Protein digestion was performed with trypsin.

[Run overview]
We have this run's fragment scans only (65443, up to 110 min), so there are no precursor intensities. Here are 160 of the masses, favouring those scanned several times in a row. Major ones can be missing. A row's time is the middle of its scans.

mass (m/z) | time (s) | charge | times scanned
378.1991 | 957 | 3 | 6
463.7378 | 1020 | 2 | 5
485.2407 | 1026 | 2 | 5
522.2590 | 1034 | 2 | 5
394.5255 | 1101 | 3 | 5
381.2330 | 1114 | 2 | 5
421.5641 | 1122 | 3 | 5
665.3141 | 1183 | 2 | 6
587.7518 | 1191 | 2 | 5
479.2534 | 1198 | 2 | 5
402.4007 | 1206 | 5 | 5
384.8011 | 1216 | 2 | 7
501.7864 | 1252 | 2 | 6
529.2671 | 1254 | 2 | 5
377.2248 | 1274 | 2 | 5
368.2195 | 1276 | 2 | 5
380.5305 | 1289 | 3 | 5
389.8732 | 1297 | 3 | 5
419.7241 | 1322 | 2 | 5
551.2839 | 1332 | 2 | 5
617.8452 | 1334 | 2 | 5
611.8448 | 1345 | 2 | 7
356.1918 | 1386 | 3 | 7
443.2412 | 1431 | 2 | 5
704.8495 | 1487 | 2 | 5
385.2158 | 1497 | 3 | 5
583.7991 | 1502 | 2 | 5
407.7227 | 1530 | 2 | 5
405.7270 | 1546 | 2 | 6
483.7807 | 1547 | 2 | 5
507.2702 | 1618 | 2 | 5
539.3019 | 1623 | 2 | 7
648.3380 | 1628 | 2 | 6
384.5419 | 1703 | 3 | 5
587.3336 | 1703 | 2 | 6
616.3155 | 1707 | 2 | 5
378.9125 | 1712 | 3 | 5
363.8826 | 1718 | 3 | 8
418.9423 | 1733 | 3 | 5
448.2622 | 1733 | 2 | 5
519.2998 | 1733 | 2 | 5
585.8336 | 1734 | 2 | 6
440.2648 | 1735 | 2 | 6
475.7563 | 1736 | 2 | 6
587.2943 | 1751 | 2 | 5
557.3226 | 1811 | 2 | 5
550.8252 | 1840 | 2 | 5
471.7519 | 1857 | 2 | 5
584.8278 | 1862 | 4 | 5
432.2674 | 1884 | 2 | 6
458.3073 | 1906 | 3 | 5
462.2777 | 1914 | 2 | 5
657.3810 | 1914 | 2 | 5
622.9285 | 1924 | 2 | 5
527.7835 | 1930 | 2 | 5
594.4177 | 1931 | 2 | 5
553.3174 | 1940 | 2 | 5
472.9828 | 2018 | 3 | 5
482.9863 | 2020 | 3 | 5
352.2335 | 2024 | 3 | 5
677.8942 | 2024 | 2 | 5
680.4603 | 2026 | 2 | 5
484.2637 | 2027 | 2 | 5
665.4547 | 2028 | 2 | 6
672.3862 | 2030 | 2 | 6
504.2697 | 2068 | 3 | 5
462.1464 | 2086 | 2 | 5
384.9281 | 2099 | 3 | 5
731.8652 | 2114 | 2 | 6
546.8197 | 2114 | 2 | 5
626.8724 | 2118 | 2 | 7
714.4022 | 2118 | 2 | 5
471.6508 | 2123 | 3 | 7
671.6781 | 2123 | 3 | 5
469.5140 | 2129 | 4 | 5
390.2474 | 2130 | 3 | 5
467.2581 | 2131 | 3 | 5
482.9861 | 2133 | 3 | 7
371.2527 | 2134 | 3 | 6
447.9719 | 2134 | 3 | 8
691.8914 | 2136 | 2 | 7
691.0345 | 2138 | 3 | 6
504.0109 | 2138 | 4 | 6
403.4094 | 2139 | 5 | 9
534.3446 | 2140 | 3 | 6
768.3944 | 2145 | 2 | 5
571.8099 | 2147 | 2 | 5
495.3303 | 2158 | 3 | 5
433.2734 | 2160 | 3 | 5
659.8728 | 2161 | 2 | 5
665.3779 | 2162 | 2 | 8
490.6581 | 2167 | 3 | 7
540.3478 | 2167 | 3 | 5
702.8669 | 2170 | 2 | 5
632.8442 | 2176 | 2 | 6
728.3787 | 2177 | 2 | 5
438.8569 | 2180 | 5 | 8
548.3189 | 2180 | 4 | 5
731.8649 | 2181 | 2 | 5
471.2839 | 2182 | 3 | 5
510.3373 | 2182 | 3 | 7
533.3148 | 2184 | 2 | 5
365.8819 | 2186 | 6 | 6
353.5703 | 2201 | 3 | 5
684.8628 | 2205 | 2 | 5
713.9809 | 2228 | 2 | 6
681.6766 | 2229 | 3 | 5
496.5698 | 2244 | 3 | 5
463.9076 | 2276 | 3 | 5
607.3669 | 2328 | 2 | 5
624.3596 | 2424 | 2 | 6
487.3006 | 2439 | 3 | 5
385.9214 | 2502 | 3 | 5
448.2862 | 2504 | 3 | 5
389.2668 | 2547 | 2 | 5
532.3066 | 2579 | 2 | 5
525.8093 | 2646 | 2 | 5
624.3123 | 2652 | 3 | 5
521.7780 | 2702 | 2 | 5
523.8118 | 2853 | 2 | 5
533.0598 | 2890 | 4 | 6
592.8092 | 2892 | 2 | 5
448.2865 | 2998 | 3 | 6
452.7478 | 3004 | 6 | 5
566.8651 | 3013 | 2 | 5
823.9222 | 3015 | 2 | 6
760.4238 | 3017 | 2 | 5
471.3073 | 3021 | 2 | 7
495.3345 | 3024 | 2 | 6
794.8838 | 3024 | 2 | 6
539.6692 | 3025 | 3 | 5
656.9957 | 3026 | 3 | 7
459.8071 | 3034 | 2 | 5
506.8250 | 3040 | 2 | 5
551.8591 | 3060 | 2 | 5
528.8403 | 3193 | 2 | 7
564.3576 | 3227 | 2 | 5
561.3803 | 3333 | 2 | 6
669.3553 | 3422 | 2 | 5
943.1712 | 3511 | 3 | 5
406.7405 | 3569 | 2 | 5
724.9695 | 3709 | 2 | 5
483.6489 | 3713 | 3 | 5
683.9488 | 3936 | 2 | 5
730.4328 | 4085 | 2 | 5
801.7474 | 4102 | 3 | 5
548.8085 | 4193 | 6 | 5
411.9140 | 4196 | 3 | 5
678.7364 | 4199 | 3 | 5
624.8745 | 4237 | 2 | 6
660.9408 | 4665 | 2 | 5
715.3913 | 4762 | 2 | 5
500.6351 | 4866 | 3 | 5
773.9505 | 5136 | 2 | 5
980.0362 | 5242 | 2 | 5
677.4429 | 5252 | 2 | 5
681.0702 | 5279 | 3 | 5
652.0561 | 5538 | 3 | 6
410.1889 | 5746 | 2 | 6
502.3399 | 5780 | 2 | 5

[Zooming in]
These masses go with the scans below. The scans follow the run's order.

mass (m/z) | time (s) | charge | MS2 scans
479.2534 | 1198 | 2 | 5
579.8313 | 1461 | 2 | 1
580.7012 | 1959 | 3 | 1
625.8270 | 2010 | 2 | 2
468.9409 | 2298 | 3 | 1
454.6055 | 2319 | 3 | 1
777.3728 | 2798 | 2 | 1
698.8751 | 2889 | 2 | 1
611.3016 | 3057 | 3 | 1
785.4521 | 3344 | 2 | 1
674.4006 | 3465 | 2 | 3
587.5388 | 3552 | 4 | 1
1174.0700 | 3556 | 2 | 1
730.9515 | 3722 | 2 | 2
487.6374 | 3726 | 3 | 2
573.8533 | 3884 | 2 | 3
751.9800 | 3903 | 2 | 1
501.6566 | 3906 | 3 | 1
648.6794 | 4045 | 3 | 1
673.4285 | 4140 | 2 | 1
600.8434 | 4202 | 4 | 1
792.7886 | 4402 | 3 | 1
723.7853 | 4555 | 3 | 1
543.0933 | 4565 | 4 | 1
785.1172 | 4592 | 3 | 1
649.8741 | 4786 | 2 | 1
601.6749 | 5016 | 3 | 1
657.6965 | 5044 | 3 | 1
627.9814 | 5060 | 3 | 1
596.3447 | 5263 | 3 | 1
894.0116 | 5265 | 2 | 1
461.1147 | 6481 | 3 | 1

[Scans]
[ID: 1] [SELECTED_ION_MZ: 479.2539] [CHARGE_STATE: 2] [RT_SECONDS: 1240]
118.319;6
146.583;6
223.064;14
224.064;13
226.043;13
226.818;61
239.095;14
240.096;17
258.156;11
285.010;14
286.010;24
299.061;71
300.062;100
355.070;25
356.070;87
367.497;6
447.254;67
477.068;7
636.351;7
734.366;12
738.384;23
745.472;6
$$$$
What each peak is: -
Suggested sequence: none found

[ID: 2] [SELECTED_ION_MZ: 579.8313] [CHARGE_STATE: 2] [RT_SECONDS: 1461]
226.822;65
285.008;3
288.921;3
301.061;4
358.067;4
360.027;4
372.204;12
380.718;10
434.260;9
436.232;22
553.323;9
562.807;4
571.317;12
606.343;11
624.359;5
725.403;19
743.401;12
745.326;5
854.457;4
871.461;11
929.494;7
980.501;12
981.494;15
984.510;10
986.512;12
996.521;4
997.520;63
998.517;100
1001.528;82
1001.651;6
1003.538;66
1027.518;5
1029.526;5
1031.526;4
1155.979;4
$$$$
What each peak is:
y(4) 553.323
y(5) 624.359
y(6) 725.403
b(1) 434.260
b(3) 606.343
b(4) 743.401
b(4)^2 372.204
b(5) 871.461
b(5)^2 436.232
prec-17^2 571.317
Suggested sequence: (tmtpro)-ETAHQLR (probable, 95%)

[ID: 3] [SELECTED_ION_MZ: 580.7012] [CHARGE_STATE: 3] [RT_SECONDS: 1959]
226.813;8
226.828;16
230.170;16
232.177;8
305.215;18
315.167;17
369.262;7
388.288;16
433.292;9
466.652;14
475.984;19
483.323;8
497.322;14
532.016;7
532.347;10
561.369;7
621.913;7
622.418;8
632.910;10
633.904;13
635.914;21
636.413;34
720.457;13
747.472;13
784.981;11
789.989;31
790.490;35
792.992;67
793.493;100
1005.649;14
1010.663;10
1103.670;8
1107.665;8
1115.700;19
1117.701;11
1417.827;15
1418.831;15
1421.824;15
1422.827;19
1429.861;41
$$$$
What each peak is:
y(3) 315.167
y(4) 747.472
b(1)^2 369.262
b(2)^2 433.292
b(3)^2 497.322
whole tag 305.215
Suggested sequence: (tmtpro)-K(tmtpro)QQK(tmtpro)PAQ (probable, 90%)

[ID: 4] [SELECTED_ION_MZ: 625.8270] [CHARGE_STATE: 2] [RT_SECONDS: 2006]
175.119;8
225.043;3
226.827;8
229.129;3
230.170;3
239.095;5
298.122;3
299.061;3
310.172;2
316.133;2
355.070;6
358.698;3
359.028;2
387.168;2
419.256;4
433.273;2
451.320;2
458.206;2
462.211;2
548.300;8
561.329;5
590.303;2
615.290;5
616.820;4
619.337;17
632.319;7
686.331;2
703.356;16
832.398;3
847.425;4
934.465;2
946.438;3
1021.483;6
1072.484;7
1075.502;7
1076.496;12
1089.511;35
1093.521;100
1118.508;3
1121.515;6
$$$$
What each peak is:
y(1) 175.119
y(6) 632.319
y(7) 703.356
y(8) 832.398
b(1) 419.256
b(2) 548.300
b(3) 619.337
b(5) 847.425
b(6) 934.465
y(2)-17 229.129
y(6)-17 615.290
y(7)-17 686.331
prec-18^2 616.820
internal-PMS-18 298.122
internal-PMS 316.133
internal-APMS 387.168
internal-PMSAA 458.206
Suggested sequence: (tmtpro)-NEAPMSAAR (secure, 99%)

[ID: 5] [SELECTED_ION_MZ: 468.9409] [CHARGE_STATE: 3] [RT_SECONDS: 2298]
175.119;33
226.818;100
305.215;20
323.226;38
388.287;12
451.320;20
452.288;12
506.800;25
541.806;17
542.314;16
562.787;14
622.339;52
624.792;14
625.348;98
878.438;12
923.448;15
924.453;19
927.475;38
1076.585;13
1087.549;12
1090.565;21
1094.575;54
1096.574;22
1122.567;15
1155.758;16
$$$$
What each peak is: -
Suggested sequence: no peptide assigned

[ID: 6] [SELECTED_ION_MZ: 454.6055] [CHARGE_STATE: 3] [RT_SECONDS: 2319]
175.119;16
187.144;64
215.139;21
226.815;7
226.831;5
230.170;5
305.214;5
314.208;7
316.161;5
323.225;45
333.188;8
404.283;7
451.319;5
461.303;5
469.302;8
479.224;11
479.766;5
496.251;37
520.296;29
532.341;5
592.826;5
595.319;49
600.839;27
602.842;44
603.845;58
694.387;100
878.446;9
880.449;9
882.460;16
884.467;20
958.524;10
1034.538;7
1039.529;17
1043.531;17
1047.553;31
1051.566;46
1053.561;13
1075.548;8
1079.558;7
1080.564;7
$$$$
What each peak is: -
Suggested sequence: no reliable match

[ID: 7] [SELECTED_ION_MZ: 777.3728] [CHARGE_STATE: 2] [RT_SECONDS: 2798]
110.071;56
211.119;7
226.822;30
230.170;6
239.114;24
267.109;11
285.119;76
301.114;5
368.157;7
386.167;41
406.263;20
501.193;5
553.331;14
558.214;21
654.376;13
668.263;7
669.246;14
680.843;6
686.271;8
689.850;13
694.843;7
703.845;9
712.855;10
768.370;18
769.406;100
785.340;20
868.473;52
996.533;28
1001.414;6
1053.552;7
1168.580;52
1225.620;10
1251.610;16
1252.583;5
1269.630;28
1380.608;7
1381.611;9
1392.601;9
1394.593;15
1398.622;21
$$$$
What each peak is:
y(2) 285.119
y(3) 386.167
y(4) 501.193
y(5) 558.214
y(6) 686.271
y(7) 785.340
y(9) 1001.414
b(1) 406.263
b(2) 553.331
b(3) 654.376
b(4) 769.406
b(5) 868.473
b(6) 996.533
b(7) 1053.552
b(8) 1168.580
b(9) 1269.630
b(10)^2 703.845
y(2)-18 267.109
y(3)-18 368.157
y(6)-18 668.263
y(6)-17 669.246
b(9)-18 1251.610
b(10)-18^2 694.843
prec-18^2 768.370
internal-TH-28 211.119
internal-TH 239.114
internal-QGD 301.114
immonium H 110.071
Suggested sequence: (tmtpro)-TFTDVQGDTHE (secure, 99%)

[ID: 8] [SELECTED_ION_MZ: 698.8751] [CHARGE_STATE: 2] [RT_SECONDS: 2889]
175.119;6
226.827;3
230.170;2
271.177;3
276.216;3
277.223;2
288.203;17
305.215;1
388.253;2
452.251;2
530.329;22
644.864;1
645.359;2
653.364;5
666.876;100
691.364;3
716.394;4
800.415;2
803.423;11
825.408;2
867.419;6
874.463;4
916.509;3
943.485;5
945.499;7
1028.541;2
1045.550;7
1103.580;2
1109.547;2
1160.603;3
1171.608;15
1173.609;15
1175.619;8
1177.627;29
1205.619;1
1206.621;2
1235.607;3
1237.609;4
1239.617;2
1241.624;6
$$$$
What each peak is:
y(1) 175.119
y(2) 288.203
y(4) 530.329
y(5) 645.359
y(6) 716.394
y(8) 874.463
y(9) 945.499
b(1) 452.251
b(6) 867.419
b(8) 1109.547
y(2)-17 271.177
y(7)-17 800.415
b(6)-64 803.423
b(7)-64 916.509
b(8)-64 1045.550
prec-64^2 666.876
whole tag 305.215
Suggested sequence: (tmtpro)-M(ox)AGTADIEIR (secure, 99%)

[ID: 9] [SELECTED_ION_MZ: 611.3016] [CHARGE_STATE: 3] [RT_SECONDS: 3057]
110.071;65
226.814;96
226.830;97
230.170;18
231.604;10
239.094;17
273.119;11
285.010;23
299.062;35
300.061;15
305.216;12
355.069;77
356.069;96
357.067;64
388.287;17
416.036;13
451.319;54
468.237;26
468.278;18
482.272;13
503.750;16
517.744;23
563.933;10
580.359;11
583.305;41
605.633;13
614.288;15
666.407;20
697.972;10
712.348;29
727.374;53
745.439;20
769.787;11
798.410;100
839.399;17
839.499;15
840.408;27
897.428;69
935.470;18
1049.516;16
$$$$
What each peak is:
y(5) 614.288
y(6) 727.374
y(7) 798.410
y(8) 935.470
y(8)^2 468.237
y(10) 1049.516
b(1) 468.278
b(2) 583.305
b(3) 712.348
b(5) 840.408
b(6) 897.428
b(7)^2 517.744
y(2)-17 273.119
immonium H 110.071
whole tag 305.216
Suggested sequence: (tmtpro)-YDEAGGHAIN(-nh3)NIDR (outside chance, 35%) / (tmtpro)-YDEAGGHAINN(-nh3)IDR (outside chance, 35%)

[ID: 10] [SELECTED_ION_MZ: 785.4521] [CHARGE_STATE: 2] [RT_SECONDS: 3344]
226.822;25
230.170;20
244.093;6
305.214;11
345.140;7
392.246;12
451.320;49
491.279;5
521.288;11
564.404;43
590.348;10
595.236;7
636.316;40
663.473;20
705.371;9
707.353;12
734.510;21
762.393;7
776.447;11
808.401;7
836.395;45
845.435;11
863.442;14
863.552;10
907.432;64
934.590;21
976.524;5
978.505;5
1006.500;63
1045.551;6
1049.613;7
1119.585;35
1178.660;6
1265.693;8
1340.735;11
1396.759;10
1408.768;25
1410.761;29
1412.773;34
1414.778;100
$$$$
What each peak is:
y(1) 451.320
y(2) 564.404
y(3) 663.473
y(4) 734.510
y(5) 863.552
y(6) 934.590
y(7) 1049.613
y(8) 1178.660
b(1) 392.246
b(2) 521.288
b(3) 636.316
b(4) 707.353
b(5) 836.395
b(6) 907.432
b(7) 1006.500
b(8) 1119.585
a(5) 808.401
a(7) 978.505
prec-18^2 776.447
whole tag 305.214
Suggested sequence: (tmtpro)-SEDAEAVLK(tmtpro) (secure, 99%)

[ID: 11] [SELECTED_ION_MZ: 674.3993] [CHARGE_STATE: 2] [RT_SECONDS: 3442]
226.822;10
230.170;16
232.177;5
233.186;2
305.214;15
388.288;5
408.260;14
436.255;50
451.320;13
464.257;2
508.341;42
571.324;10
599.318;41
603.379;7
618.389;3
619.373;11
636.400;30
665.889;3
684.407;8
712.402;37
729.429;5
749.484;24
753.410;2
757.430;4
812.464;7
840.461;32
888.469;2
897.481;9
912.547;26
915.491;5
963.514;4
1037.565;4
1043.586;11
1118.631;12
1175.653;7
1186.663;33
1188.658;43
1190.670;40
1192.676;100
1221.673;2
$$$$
What each peak is:
y(1) 451.320
y(2) 508.341
y(3) 636.400
y(4) 749.484
b(5) 599.318
b(6) 712.402
b(7) 840.461
b(8) 897.481
y(3)-18 618.389
y(3)-17 619.373
a(5) 571.324
a(6) 684.407
a(7) 812.464
prec-17^2 665.889
whole tag 305.214
Suggested sequence: ALEERLQGK(tmtpro) (secure, 98%)

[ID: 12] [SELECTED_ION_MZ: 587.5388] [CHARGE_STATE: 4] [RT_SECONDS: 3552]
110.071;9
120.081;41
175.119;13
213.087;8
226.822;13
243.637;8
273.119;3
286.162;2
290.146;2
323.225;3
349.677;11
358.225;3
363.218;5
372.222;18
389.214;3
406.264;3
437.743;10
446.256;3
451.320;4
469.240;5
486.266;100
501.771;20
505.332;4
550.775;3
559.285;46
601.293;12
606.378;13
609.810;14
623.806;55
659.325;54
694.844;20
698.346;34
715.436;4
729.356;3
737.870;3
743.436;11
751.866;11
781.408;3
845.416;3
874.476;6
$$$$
What each peak is:
y(1) 175.119
y(2) 290.146
y(3) 389.214
y(4) 486.266
y(4)^2 243.637
y(5) 601.293
y(6) 698.346
y(6)^2 349.677
y(7) 845.416
b(1) 406.264
b(2) 505.332
b(3) 606.378
b(4) 743.436
b(4)^2 372.222
b(5) 874.476
b(5)^2 437.743
b(6)^2 501.771
b(7)^2 559.285
b(8)^2 623.806
b(9)^2 659.325
b(10)^2 694.844
b(11)^2 751.866
y(2)-17 273.119
y(4)-17 469.240
b(4)-18^2 363.218
b(7)-17^2 550.775
internal-PD 213.087
immonium H 110.071
immonium F 120.081
Suggested sequence: (tmtpro)-TVTHMQDEAANFPDPVDR (secure, 99%)

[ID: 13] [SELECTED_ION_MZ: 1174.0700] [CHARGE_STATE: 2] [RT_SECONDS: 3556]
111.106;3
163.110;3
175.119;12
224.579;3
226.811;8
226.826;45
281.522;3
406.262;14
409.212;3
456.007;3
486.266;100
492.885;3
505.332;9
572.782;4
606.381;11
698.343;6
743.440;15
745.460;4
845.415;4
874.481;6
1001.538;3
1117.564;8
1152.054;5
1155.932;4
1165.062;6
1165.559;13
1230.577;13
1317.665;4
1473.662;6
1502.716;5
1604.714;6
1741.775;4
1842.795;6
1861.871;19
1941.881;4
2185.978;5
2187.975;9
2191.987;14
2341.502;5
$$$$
Same neutral mass as scan 12, in a different charge state and at about the same time. The peaks in common include that scan's b(2), b(3), b(4), b(5), y(1), y(4), y(6) and y(7).
What each peak is:
y(1) 175.119
y(4) 486.266
y(6) 698.343
y(7) 845.415
y(11) 1230.577
y(13) 1473.662
y(14) 1604.714
y(15) 1741.775
y(16) 1842.795
y(17) 1941.881
b(1) 406.262
b(2) 505.332
b(3) 606.381
b(4) 743.440
b(5) 874.481
b(7) 1117.564
b(9) 1317.665
b(11) 1502.716
b(14) 1861.871
prec-18^2 1165.062
prec-17^2 1165.559
Suggested sequence: (tmtpro)-TVTHMQDEAANFPDPVDR (secure, 99%)

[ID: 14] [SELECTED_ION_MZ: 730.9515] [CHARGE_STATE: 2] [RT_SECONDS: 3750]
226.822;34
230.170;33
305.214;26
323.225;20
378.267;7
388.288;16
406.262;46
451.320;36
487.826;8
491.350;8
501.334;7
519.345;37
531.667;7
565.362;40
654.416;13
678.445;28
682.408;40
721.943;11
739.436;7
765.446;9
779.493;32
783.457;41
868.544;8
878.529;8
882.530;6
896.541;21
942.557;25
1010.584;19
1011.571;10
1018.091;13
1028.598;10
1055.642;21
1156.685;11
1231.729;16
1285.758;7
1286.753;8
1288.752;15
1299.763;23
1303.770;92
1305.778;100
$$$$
What each peak is:
y(1) 451.320
y(2) 565.362
y(3) 678.445
y(4) 779.493
y(5) 942.557
y(6) 1055.642
b(1) 406.262
b(2) 519.345
b(3) 682.408
b(4) 783.457
b(5) 896.541
b(6) 1010.584
b(2)-18 501.334
b(4)-18 765.446
b(5)-18 878.529
a(1) 378.267
a(2) 491.350
a(3) 654.416
a(5) 868.544
prec-18^2 721.943
whole tag 305.214
Suggested sequence: (tmtpro)-TLYTLNK(tmtpro) (secure, 99%)

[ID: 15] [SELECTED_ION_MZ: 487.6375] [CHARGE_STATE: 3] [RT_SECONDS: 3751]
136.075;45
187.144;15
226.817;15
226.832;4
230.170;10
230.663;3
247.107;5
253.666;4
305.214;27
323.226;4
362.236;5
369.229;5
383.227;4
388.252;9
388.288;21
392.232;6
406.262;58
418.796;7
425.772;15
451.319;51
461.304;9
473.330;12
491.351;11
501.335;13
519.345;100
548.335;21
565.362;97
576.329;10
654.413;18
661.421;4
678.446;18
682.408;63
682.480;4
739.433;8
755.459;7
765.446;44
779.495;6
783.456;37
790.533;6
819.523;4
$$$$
Same neutral mass as scan 14, at another charge and at about the same time. Recurring here: that scan's b(1), b(2), b(3), b(4), y(1), y(2), y(3) and y(4).
What each peak is:
y(1) 451.319
y(2) 565.362
y(3) 678.446
y(4) 779.495
b(1) 406.262
b(2) 519.345
b(3) 682.408
b(4) 783.456
y(2)-17 548.335
y(3)-17 661.421
b(2)-18 501.335
b(4)-18 765.446
a(2) 491.351
a(3) 654.413
a(4) 755.459
immonium Y 136.075
whole tag 305.214
Suggested sequence: (tmtpro)-TLYTLNK(tmtpro) (secure, 99%)

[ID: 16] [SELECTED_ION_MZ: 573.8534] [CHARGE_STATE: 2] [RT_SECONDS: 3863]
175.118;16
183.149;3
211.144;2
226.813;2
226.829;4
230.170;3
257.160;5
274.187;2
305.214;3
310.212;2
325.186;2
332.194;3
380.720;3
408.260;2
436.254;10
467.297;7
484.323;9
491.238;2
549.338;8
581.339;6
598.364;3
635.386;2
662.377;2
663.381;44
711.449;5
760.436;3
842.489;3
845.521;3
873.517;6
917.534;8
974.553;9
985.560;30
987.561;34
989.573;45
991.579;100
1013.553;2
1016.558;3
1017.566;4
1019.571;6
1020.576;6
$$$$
What each peak is:
y(1) 175.118
y(2) 274.187
y(4) 484.323
y(5) 598.364
y(6) 711.449
b(1) 436.254
b(2) 549.338
b(3) 663.381
b(4) 760.436
b(5) 873.517
y(2)-17 257.160
y(4)-17 467.297
y(5)-17 581.339
a(1) 408.260
a(3) 635.386
a(5) 845.521
internal-PIV 310.212
internal-LNP 325.186
whole tag 305.214
Suggested sequence: (tmtpro)-MLNPIVR (secure, 99%)

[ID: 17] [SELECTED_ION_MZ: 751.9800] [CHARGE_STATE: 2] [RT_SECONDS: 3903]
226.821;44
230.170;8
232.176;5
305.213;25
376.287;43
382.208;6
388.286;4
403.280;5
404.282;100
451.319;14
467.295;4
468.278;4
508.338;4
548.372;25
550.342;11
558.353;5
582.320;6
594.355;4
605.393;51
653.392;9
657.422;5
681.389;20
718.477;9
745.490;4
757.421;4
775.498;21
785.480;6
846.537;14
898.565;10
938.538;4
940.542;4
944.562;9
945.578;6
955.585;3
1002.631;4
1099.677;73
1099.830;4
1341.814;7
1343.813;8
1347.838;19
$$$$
What each peak is:
y(1) 451.319
y(2) 548.372
y(3) 605.393
y(4) 718.477
y(5) 775.498
y(6) 846.537
y(8) 1002.631
y(9) 1099.677
y(9)^2 550.342
b(1) 404.282
b(3) 558.353
b(4) 657.422
b(6) 785.480
b(7) 898.565
b(8) 955.585
a(1) 376.287
internal-PGVAG 382.208
whole tag 305.213
Suggested sequence: (tmtpro)-VPGVAGIGPK(tmtpro) (secure, 99%)

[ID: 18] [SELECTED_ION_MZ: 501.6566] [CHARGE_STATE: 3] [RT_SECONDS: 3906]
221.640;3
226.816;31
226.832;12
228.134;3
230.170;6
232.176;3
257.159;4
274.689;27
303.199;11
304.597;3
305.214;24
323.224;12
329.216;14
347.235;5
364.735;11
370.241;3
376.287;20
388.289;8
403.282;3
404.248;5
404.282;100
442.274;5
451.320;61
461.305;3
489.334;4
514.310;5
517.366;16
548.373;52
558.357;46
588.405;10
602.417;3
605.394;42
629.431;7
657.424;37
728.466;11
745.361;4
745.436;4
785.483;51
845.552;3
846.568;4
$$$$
The same neutral mass as scan 17, at another charge and at about the same time. Recurring here: scan 17's b(1), b(3), b(4), b(6), y(1), y(2) and y(3).
What each peak is:
y(1) 451.320
y(2) 548.373
y(2)^2 274.689
y(3) 605.394
y(3)^2 303.199
b(1) 404.282
b(3) 558.357
b(4) 657.424
b(5) 728.466
b(6) 785.483
a(1) 376.287
a(4) 629.431
internal-GVA 228.134
whole tag 305.214
Suggested sequence: (tmtpro)-VPGVAGIGPK(tmtpro) (secure, 99%)

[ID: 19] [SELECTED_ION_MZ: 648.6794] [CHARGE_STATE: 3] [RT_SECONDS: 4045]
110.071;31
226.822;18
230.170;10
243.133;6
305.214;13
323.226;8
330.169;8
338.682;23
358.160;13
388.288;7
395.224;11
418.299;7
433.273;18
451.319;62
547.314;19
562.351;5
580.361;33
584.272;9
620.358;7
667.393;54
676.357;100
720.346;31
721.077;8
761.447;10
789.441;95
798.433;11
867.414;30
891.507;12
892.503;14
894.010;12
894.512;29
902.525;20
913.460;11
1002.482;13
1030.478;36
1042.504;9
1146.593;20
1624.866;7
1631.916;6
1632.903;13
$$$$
What each peak is:
y(1) 451.319
y(2) 580.361
y(3) 667.393
y(4) 798.433
y(5) 913.460
y(6) 1042.504
b(1) 433.273
b(2) 547.314
b(3) 676.357
b(4) 789.441
b(5) 902.525
b(7) 1146.593
y(2)-18 562.351
a(4) 761.447
internal-EL 243.133
internal-IED 358.160
whole tag 305.214
Suggested sequence: (tmtpro)-QNELIEDMSEK(tmtpro) (secure, 99%)

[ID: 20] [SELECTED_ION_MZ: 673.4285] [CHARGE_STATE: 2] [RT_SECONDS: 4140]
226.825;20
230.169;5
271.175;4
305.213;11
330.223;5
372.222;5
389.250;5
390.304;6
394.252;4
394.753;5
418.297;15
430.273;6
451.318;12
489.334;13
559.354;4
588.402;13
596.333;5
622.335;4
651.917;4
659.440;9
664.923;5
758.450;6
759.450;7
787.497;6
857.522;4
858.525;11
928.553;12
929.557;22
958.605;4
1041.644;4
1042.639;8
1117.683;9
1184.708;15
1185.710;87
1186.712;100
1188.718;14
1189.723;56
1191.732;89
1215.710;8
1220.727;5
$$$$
What each peak is:
y(3) 389.250
y(5) 559.354
y(7) 758.450
y(8) 857.522
y(9) 928.553
b(1) 418.297
b(2) 489.334
b(3) 588.402
b(4) 659.440
b(5) 787.497
y(2)-17 271.175
y(3)-17 372.222
a(1) 390.304
whole tag 305.213
Suggested sequence: (tmtpro)-LAVAQAVTLR (secure, 99%)

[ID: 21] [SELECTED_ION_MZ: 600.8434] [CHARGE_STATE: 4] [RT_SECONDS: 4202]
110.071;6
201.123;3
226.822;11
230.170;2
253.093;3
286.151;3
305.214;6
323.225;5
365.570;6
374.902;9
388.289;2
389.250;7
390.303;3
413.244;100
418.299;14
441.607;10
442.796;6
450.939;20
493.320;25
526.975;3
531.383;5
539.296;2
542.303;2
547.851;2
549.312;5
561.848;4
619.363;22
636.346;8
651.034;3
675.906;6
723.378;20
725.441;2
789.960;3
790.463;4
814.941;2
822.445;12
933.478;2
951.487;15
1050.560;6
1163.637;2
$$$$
What each peak is:
y(4) 549.312
y(5) 636.346
y(6) 723.378
y(7) 822.445
y(8) 951.487
y(9) 1050.560
y(10) 1163.637
b(2)^2 442.796
b(3)^2 493.320
b(4)^2 561.848
b(4)^3 374.902
b(5)^2 619.363
b(5)^3 413.244
b(6)^2 675.906
b(6)^3 450.939
b(7)^2 725.441
b(8)^2 789.960
b(8)^3 526.975
y(2)-17 286.151
y(8)-18 933.478
internal-HD 253.093
immonium H 110.071
whole tag 305.214
b(8)^2 M+1 790.463
Suggested sequence: (tmtpro)-FK(tmtpro)THDLVEVSSFVQR (secure, 99%)

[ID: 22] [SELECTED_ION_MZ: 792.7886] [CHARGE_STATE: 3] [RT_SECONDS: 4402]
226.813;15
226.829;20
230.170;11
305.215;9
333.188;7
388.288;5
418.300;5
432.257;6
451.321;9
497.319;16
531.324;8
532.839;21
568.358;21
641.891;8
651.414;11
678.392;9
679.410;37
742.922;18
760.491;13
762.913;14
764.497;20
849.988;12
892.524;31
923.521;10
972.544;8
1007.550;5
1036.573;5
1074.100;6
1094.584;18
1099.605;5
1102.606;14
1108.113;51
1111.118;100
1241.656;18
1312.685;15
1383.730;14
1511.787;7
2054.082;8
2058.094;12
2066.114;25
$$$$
What each peak is:
y(3) 333.188
y(4) 432.257
y(5) 531.324
y(6) 678.392
y(8) 892.524
y(9) 1007.550
y(10) 1094.584
y(11) 1241.656
y(12) 1312.685
y(13) 1383.730
y(14) 1511.787
y(15)^2 972.544
b(3)^2 497.319
b(4)^2 532.839
b(5)^2 568.358
b(6)^2 641.891
b(8)^2 742.922
b(10)^2 849.988
b(11)^2 923.521
whole tag 305.215
Suggested sequence: (tmtpro)-QK(tmtpro)QAAFSDTIFVVGTR (secure, 99%)

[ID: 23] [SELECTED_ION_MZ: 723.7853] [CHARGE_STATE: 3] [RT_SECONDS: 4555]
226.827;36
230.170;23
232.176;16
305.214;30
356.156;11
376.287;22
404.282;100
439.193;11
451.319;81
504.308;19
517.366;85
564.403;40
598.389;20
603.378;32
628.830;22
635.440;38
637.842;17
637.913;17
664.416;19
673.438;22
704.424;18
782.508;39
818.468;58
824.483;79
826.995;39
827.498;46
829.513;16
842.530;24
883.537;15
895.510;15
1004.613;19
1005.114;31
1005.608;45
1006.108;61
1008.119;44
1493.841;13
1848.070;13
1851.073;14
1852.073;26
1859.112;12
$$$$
What each peak is:
y(1) 451.319
y(2) 598.389
y(4) 824.483
y(6)^2 664.416
y(9)^2 826.995
y(10)^2 883.537
b(1) 404.282
b(2) 517.366
b(5) 842.530
b(6)^2 637.913
b(7)^2 673.438
a(1) 376.287
internal-PLDK(tmtpro)A 829.513
whole tag 305.214
y(9)^2 M+1 827.498
Suggested sequence: (tmtpro)-VIPLDK(tmtpro)APEFK(tmtpro) (secure, 99%)

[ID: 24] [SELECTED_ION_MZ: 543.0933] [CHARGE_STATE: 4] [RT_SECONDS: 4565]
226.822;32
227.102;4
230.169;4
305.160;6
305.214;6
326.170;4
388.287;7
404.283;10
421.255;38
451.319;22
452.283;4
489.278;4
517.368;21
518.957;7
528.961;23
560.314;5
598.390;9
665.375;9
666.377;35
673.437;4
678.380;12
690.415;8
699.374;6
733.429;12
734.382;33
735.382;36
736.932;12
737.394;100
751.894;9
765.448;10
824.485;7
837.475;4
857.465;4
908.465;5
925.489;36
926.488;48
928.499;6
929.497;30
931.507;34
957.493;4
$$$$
Same neutral mass as scan 23, at another charge and at about the same time. Shared peaks include that scan's b(1), b(2), b(7)^2, y(1), y(2) and y(4).
What each peak is:
y(1) 451.319
y(2) 598.390
y(4) 824.485
b(1) 404.283
b(2) 517.368
b(7)^2 673.437
whole tag 305.214
Suggested sequence: (tmtpro)-VIPLDK(tmtpro)APEFK(tmtpro) (probable, 90%)

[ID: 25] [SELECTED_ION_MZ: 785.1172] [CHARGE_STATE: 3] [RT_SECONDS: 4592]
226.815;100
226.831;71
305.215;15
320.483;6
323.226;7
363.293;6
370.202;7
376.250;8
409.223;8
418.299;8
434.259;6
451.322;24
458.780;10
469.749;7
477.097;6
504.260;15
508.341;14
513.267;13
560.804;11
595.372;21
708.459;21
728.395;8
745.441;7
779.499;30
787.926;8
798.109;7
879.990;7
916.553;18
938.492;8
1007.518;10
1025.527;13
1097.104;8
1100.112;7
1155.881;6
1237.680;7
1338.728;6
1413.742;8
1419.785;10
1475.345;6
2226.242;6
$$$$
What each peak is:
y(1) 451.322
y(2) 508.341
y(3) 595.372
y(4) 708.459
y(5) 779.499
y(6) 916.553
y(6)^2 458.780
b(1) 376.250
b(7) 938.492
b(8) 1025.527
b(10) 1237.680
b(11) 1338.728
b(13)^2 787.926
b(15)^2 879.990
b(8)-18 1007.518
b(12)-18 1419.785
internal-TVHA 409.223
whole tag 305.215
Suggested sequence: (tmtpro)-ASFEAGASLVTVHALSGK(tmtpro) (secure, 99%)

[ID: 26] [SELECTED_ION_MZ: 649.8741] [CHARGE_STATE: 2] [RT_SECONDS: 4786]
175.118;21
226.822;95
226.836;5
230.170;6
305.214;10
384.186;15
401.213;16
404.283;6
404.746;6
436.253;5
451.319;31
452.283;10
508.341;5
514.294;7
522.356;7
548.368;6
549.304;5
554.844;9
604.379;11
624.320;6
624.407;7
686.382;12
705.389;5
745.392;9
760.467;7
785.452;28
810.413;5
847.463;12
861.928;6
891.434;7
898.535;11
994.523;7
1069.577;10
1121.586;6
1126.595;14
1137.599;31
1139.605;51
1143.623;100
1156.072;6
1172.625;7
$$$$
What each peak is:
y(1) 175.118
y(3) 401.213
y(4) 514.294
y(7) 847.463
b(1) 452.283
b(3) 686.382
b(4) 785.452
b(5) 898.535
y(3)-17 384.186
whole tag 305.214
Suggested sequence: (tmtpro)-FSFVIPER (probable, 90%) / (tmtpro)-FSFVLPER (outside chance, 5%)

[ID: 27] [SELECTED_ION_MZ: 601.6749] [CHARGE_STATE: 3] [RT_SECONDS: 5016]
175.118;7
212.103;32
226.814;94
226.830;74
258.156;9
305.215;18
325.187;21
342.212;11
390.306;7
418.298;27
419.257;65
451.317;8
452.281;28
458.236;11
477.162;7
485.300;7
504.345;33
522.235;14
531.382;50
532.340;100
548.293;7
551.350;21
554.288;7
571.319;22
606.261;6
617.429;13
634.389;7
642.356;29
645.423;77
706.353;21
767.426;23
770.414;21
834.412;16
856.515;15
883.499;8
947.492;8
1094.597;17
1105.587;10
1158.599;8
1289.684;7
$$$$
What each peak is:
y(1) 175.118
y(4) 522.235
y(6) 706.353
y(7) 834.412
y(8) 947.492
y(10) 1158.599
b(1) 419.257
b(2) 532.340
b(3) 645.423
b(5) 856.515
y(2)-64 258.156
y(4)-64 458.236
y(5)-64 571.319
y(6)-64 642.356
y(7)-64 770.414
y(8)-64 883.499
y(10)-64 1094.597
a(2) 504.345
a(3) 617.429
internal-IPN 325.187
whole tag 305.215
Suggested sequence: (tmtpro)-NIIPNLQALAEM(ox)R (secure, 99%)

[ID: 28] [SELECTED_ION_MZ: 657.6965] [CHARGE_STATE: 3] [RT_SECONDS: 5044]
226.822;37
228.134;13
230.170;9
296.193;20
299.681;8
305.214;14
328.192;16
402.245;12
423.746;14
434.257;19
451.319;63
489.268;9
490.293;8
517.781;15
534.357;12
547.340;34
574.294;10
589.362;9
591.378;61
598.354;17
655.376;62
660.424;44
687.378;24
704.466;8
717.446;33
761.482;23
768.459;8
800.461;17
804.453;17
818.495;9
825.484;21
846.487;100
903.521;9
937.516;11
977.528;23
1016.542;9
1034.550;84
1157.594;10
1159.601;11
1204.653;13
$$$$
What each peak is:
y(4) 402.245
y(6) 574.294
y(7) 687.378
y(8) 800.461
y(9) 937.516
b(2) 490.293
b(3) 589.362
b(5) 804.453
b(6) 903.521
b(7)-18 1016.542
internal-VAG 228.134
whole tag 305.214
Suggested sequence: (tmtpro)-ANVSQVMHIIGDVAGR (secure, 99%)
Apparently also in the isolation window: (tmtpro)-EILGEMGLGLGM(ox)K(tmtpro), charge 3, m/z 658.04; its peaks: y(1) 451.319, b(2) 547.340, y(2) 598.354, y(3) 655.376, b(3) 660.424, b(4) 717.446, y(4) 768.459, y(5) 825.484, b(5) 846.487, b(6) 977.528, b(7) 1034.550, b(9) 1204.653

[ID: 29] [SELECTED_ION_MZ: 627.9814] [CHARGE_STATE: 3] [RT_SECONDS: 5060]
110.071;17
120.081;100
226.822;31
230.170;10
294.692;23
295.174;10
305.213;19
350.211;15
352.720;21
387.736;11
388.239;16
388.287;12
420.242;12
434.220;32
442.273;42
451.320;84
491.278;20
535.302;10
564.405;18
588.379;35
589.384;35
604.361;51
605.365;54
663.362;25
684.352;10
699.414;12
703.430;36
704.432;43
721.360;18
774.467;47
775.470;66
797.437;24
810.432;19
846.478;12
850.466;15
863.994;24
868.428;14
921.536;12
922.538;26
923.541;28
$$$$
What each peak is:
y(4) 535.302
y(6) 721.360
y(7) 868.428
b(1) 442.273
b(2)^2 295.174
b(4)^2 434.220
immonium H 110.071
immonium F 120.081
whole tag 305.213
Suggested sequence: (tmtpro)-HFYDFFGENVFR (secure, 98%)
Apparently also in the isolation window: (tmtpro)-DALVAFLEQHK(tmtpro), charge 3, m/z 627.04; its peaks: y(1) 451.320, b(2) 491.278, y(2) 588.379, b(3) 604.361, b(4) 703.430, b(5) 774.467, b(6) 921.536

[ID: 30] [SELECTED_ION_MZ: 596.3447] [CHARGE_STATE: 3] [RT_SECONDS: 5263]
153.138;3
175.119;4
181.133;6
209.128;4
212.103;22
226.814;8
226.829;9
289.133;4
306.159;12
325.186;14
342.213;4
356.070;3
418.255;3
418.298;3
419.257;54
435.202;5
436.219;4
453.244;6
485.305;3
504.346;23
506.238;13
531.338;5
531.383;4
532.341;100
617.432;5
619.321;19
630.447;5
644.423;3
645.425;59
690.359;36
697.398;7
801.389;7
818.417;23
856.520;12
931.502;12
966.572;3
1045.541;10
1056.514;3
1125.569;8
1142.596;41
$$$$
Compared with scan 27, the neutral mass is about 15.99 Da lighter. Recurring here: scan 27's b(1), b(2), b(3), b(5) and y(1). Shifted by that mass: that scan's y(4) to 506.238, y(6) to 690.359, y(7) to 818.417, y(8) to 931.502, y(10) to 1142.596.
What each peak is:
y(1) 175.119
y(2) 306.159
y(3) 435.202
y(4) 506.238
y(5) 619.321
y(6) 690.359
y(7) 818.417
y(8) 931.502
y(9) 1045.541
y(10) 1142.596
b(1) 419.257
b(2) 532.341
b(3) 645.425
b(5) 856.520
y(2)-17 289.133
y(7)-17 801.389
y(10)-17 1125.569
a(2) 504.346
a(3) 617.432
internal-PN 212.103
internal-IPN 325.186
internal-PNLQ 453.244
Suggested sequence: (tmtpro)-NIIPNLQALAEMR (secure, 99%)

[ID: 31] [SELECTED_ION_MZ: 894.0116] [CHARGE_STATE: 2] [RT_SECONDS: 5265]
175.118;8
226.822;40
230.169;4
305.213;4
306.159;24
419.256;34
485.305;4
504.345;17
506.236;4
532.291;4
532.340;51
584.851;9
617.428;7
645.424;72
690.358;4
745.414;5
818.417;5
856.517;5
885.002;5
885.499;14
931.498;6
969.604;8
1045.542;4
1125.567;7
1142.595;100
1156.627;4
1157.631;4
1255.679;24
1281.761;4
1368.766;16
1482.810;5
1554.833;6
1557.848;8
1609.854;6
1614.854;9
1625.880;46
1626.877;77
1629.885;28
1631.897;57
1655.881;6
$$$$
Same neutral mass as scan 30, in a different charge state and at about the same time. Shared peaks include that scan's y(1), y(2), y(4), y(6), y(7), y(8), y(9) and y(10).
What each peak is:
y(1) 175.118
y(2) 306.159
y(4) 506.236
y(6) 690.358
y(7) 818.417
y(8) 931.498
y(9) 1045.542
y(10) 1142.595
y(11) 1255.679
y(12) 1368.766
b(1) 419.256
b(2) 532.340
b(3) 645.424
b(5) 856.517
b(6) 969.604
y(10)-17 1125.567
a(2) 504.345
a(3) 617.428
prec-18^2 885.002
prec-17^2 885.499
whole tag 305.213
Suggested sequence: (tmtpro)-NIIPNLQALAEMR (secure, 99%)

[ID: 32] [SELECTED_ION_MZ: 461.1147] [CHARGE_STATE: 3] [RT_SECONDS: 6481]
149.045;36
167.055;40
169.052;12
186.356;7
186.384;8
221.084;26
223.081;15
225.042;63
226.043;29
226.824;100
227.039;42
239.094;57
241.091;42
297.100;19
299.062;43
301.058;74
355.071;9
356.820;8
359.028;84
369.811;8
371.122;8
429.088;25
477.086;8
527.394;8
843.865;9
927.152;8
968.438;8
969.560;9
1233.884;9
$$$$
What each peak is: -
Suggested sequence: unknown

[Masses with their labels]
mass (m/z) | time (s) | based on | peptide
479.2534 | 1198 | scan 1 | no label
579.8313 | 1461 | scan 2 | (tmtpro)-ETAHQLR
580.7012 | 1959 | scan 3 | (tmtpro)-K(tmtpro)QQK(tmtpro)PAQ
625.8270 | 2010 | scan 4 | (tmtpro)-NEAPMSAAR
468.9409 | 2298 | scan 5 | no label
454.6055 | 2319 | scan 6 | no label
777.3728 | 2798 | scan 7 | (tmtpro)-TFTDVQGDTHE
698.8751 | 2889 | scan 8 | (tmtpro)-M(ox)AGTADIEIR
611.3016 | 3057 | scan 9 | (tmtpro)-YDEAGGHAIN(-nh3)NIDR (only a guess)
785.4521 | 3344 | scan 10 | (tmtpro)-SEDAEAVLK(tmtpro)
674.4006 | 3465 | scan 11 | ALEERLQGK(tmtpro)
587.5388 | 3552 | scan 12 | (tmtpro)-TVTHMQDEAANFPDPVDR
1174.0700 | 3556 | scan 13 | (tmtpro)-TVTHMQDEAANFPDPVDR
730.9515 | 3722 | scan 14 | (tmtpro)-TLYTLNK(tmtpro)
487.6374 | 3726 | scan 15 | (tmtpro)-TLYTLNK(tmtpro)
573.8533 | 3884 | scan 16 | (tmtpro)-MLNPIVR
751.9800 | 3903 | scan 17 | (tmtpro)-VPGVAGIGPK(tmtpro)
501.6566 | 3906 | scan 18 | (tmtpro)-VPGVAGIGPK(tmtpro)
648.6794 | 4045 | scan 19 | (tmtpro)-QNELIEDMSEK(tmtpro)
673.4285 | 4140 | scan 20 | (tmtpro)-LAVAQAVTLR
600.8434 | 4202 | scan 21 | (tmtpro)-FK(tmtpro)THDLVEVSSFVQR
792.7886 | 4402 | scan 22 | (tmtpro)-QK(tmtpro)QAAFSDTIFVVGTR
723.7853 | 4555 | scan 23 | (tmtpro)-VIPLDK(tmtpro)APEFK(tmtpro)
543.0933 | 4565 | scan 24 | (tmtpro)-VIPLDK(tmtpro)APEFK(tmtpro)
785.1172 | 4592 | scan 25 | (tmtpro)-ASFEAGASLVTVHALSGK(tmtpro)
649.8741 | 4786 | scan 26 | (tmtpro)-FSFVIPER
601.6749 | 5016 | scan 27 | (tmtpro)-NIIPNLQALAEM(ox)R
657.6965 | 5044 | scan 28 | (tmtpro)-ANVSQVMHIIGDVAGR
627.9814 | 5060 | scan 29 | (tmtpro)-HFYDFFGENVFR
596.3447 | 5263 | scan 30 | (tmtpro)-NIIPNLQALAEMR
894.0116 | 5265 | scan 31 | (tmtpro)-NIIPNLQALAEMR
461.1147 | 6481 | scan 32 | no label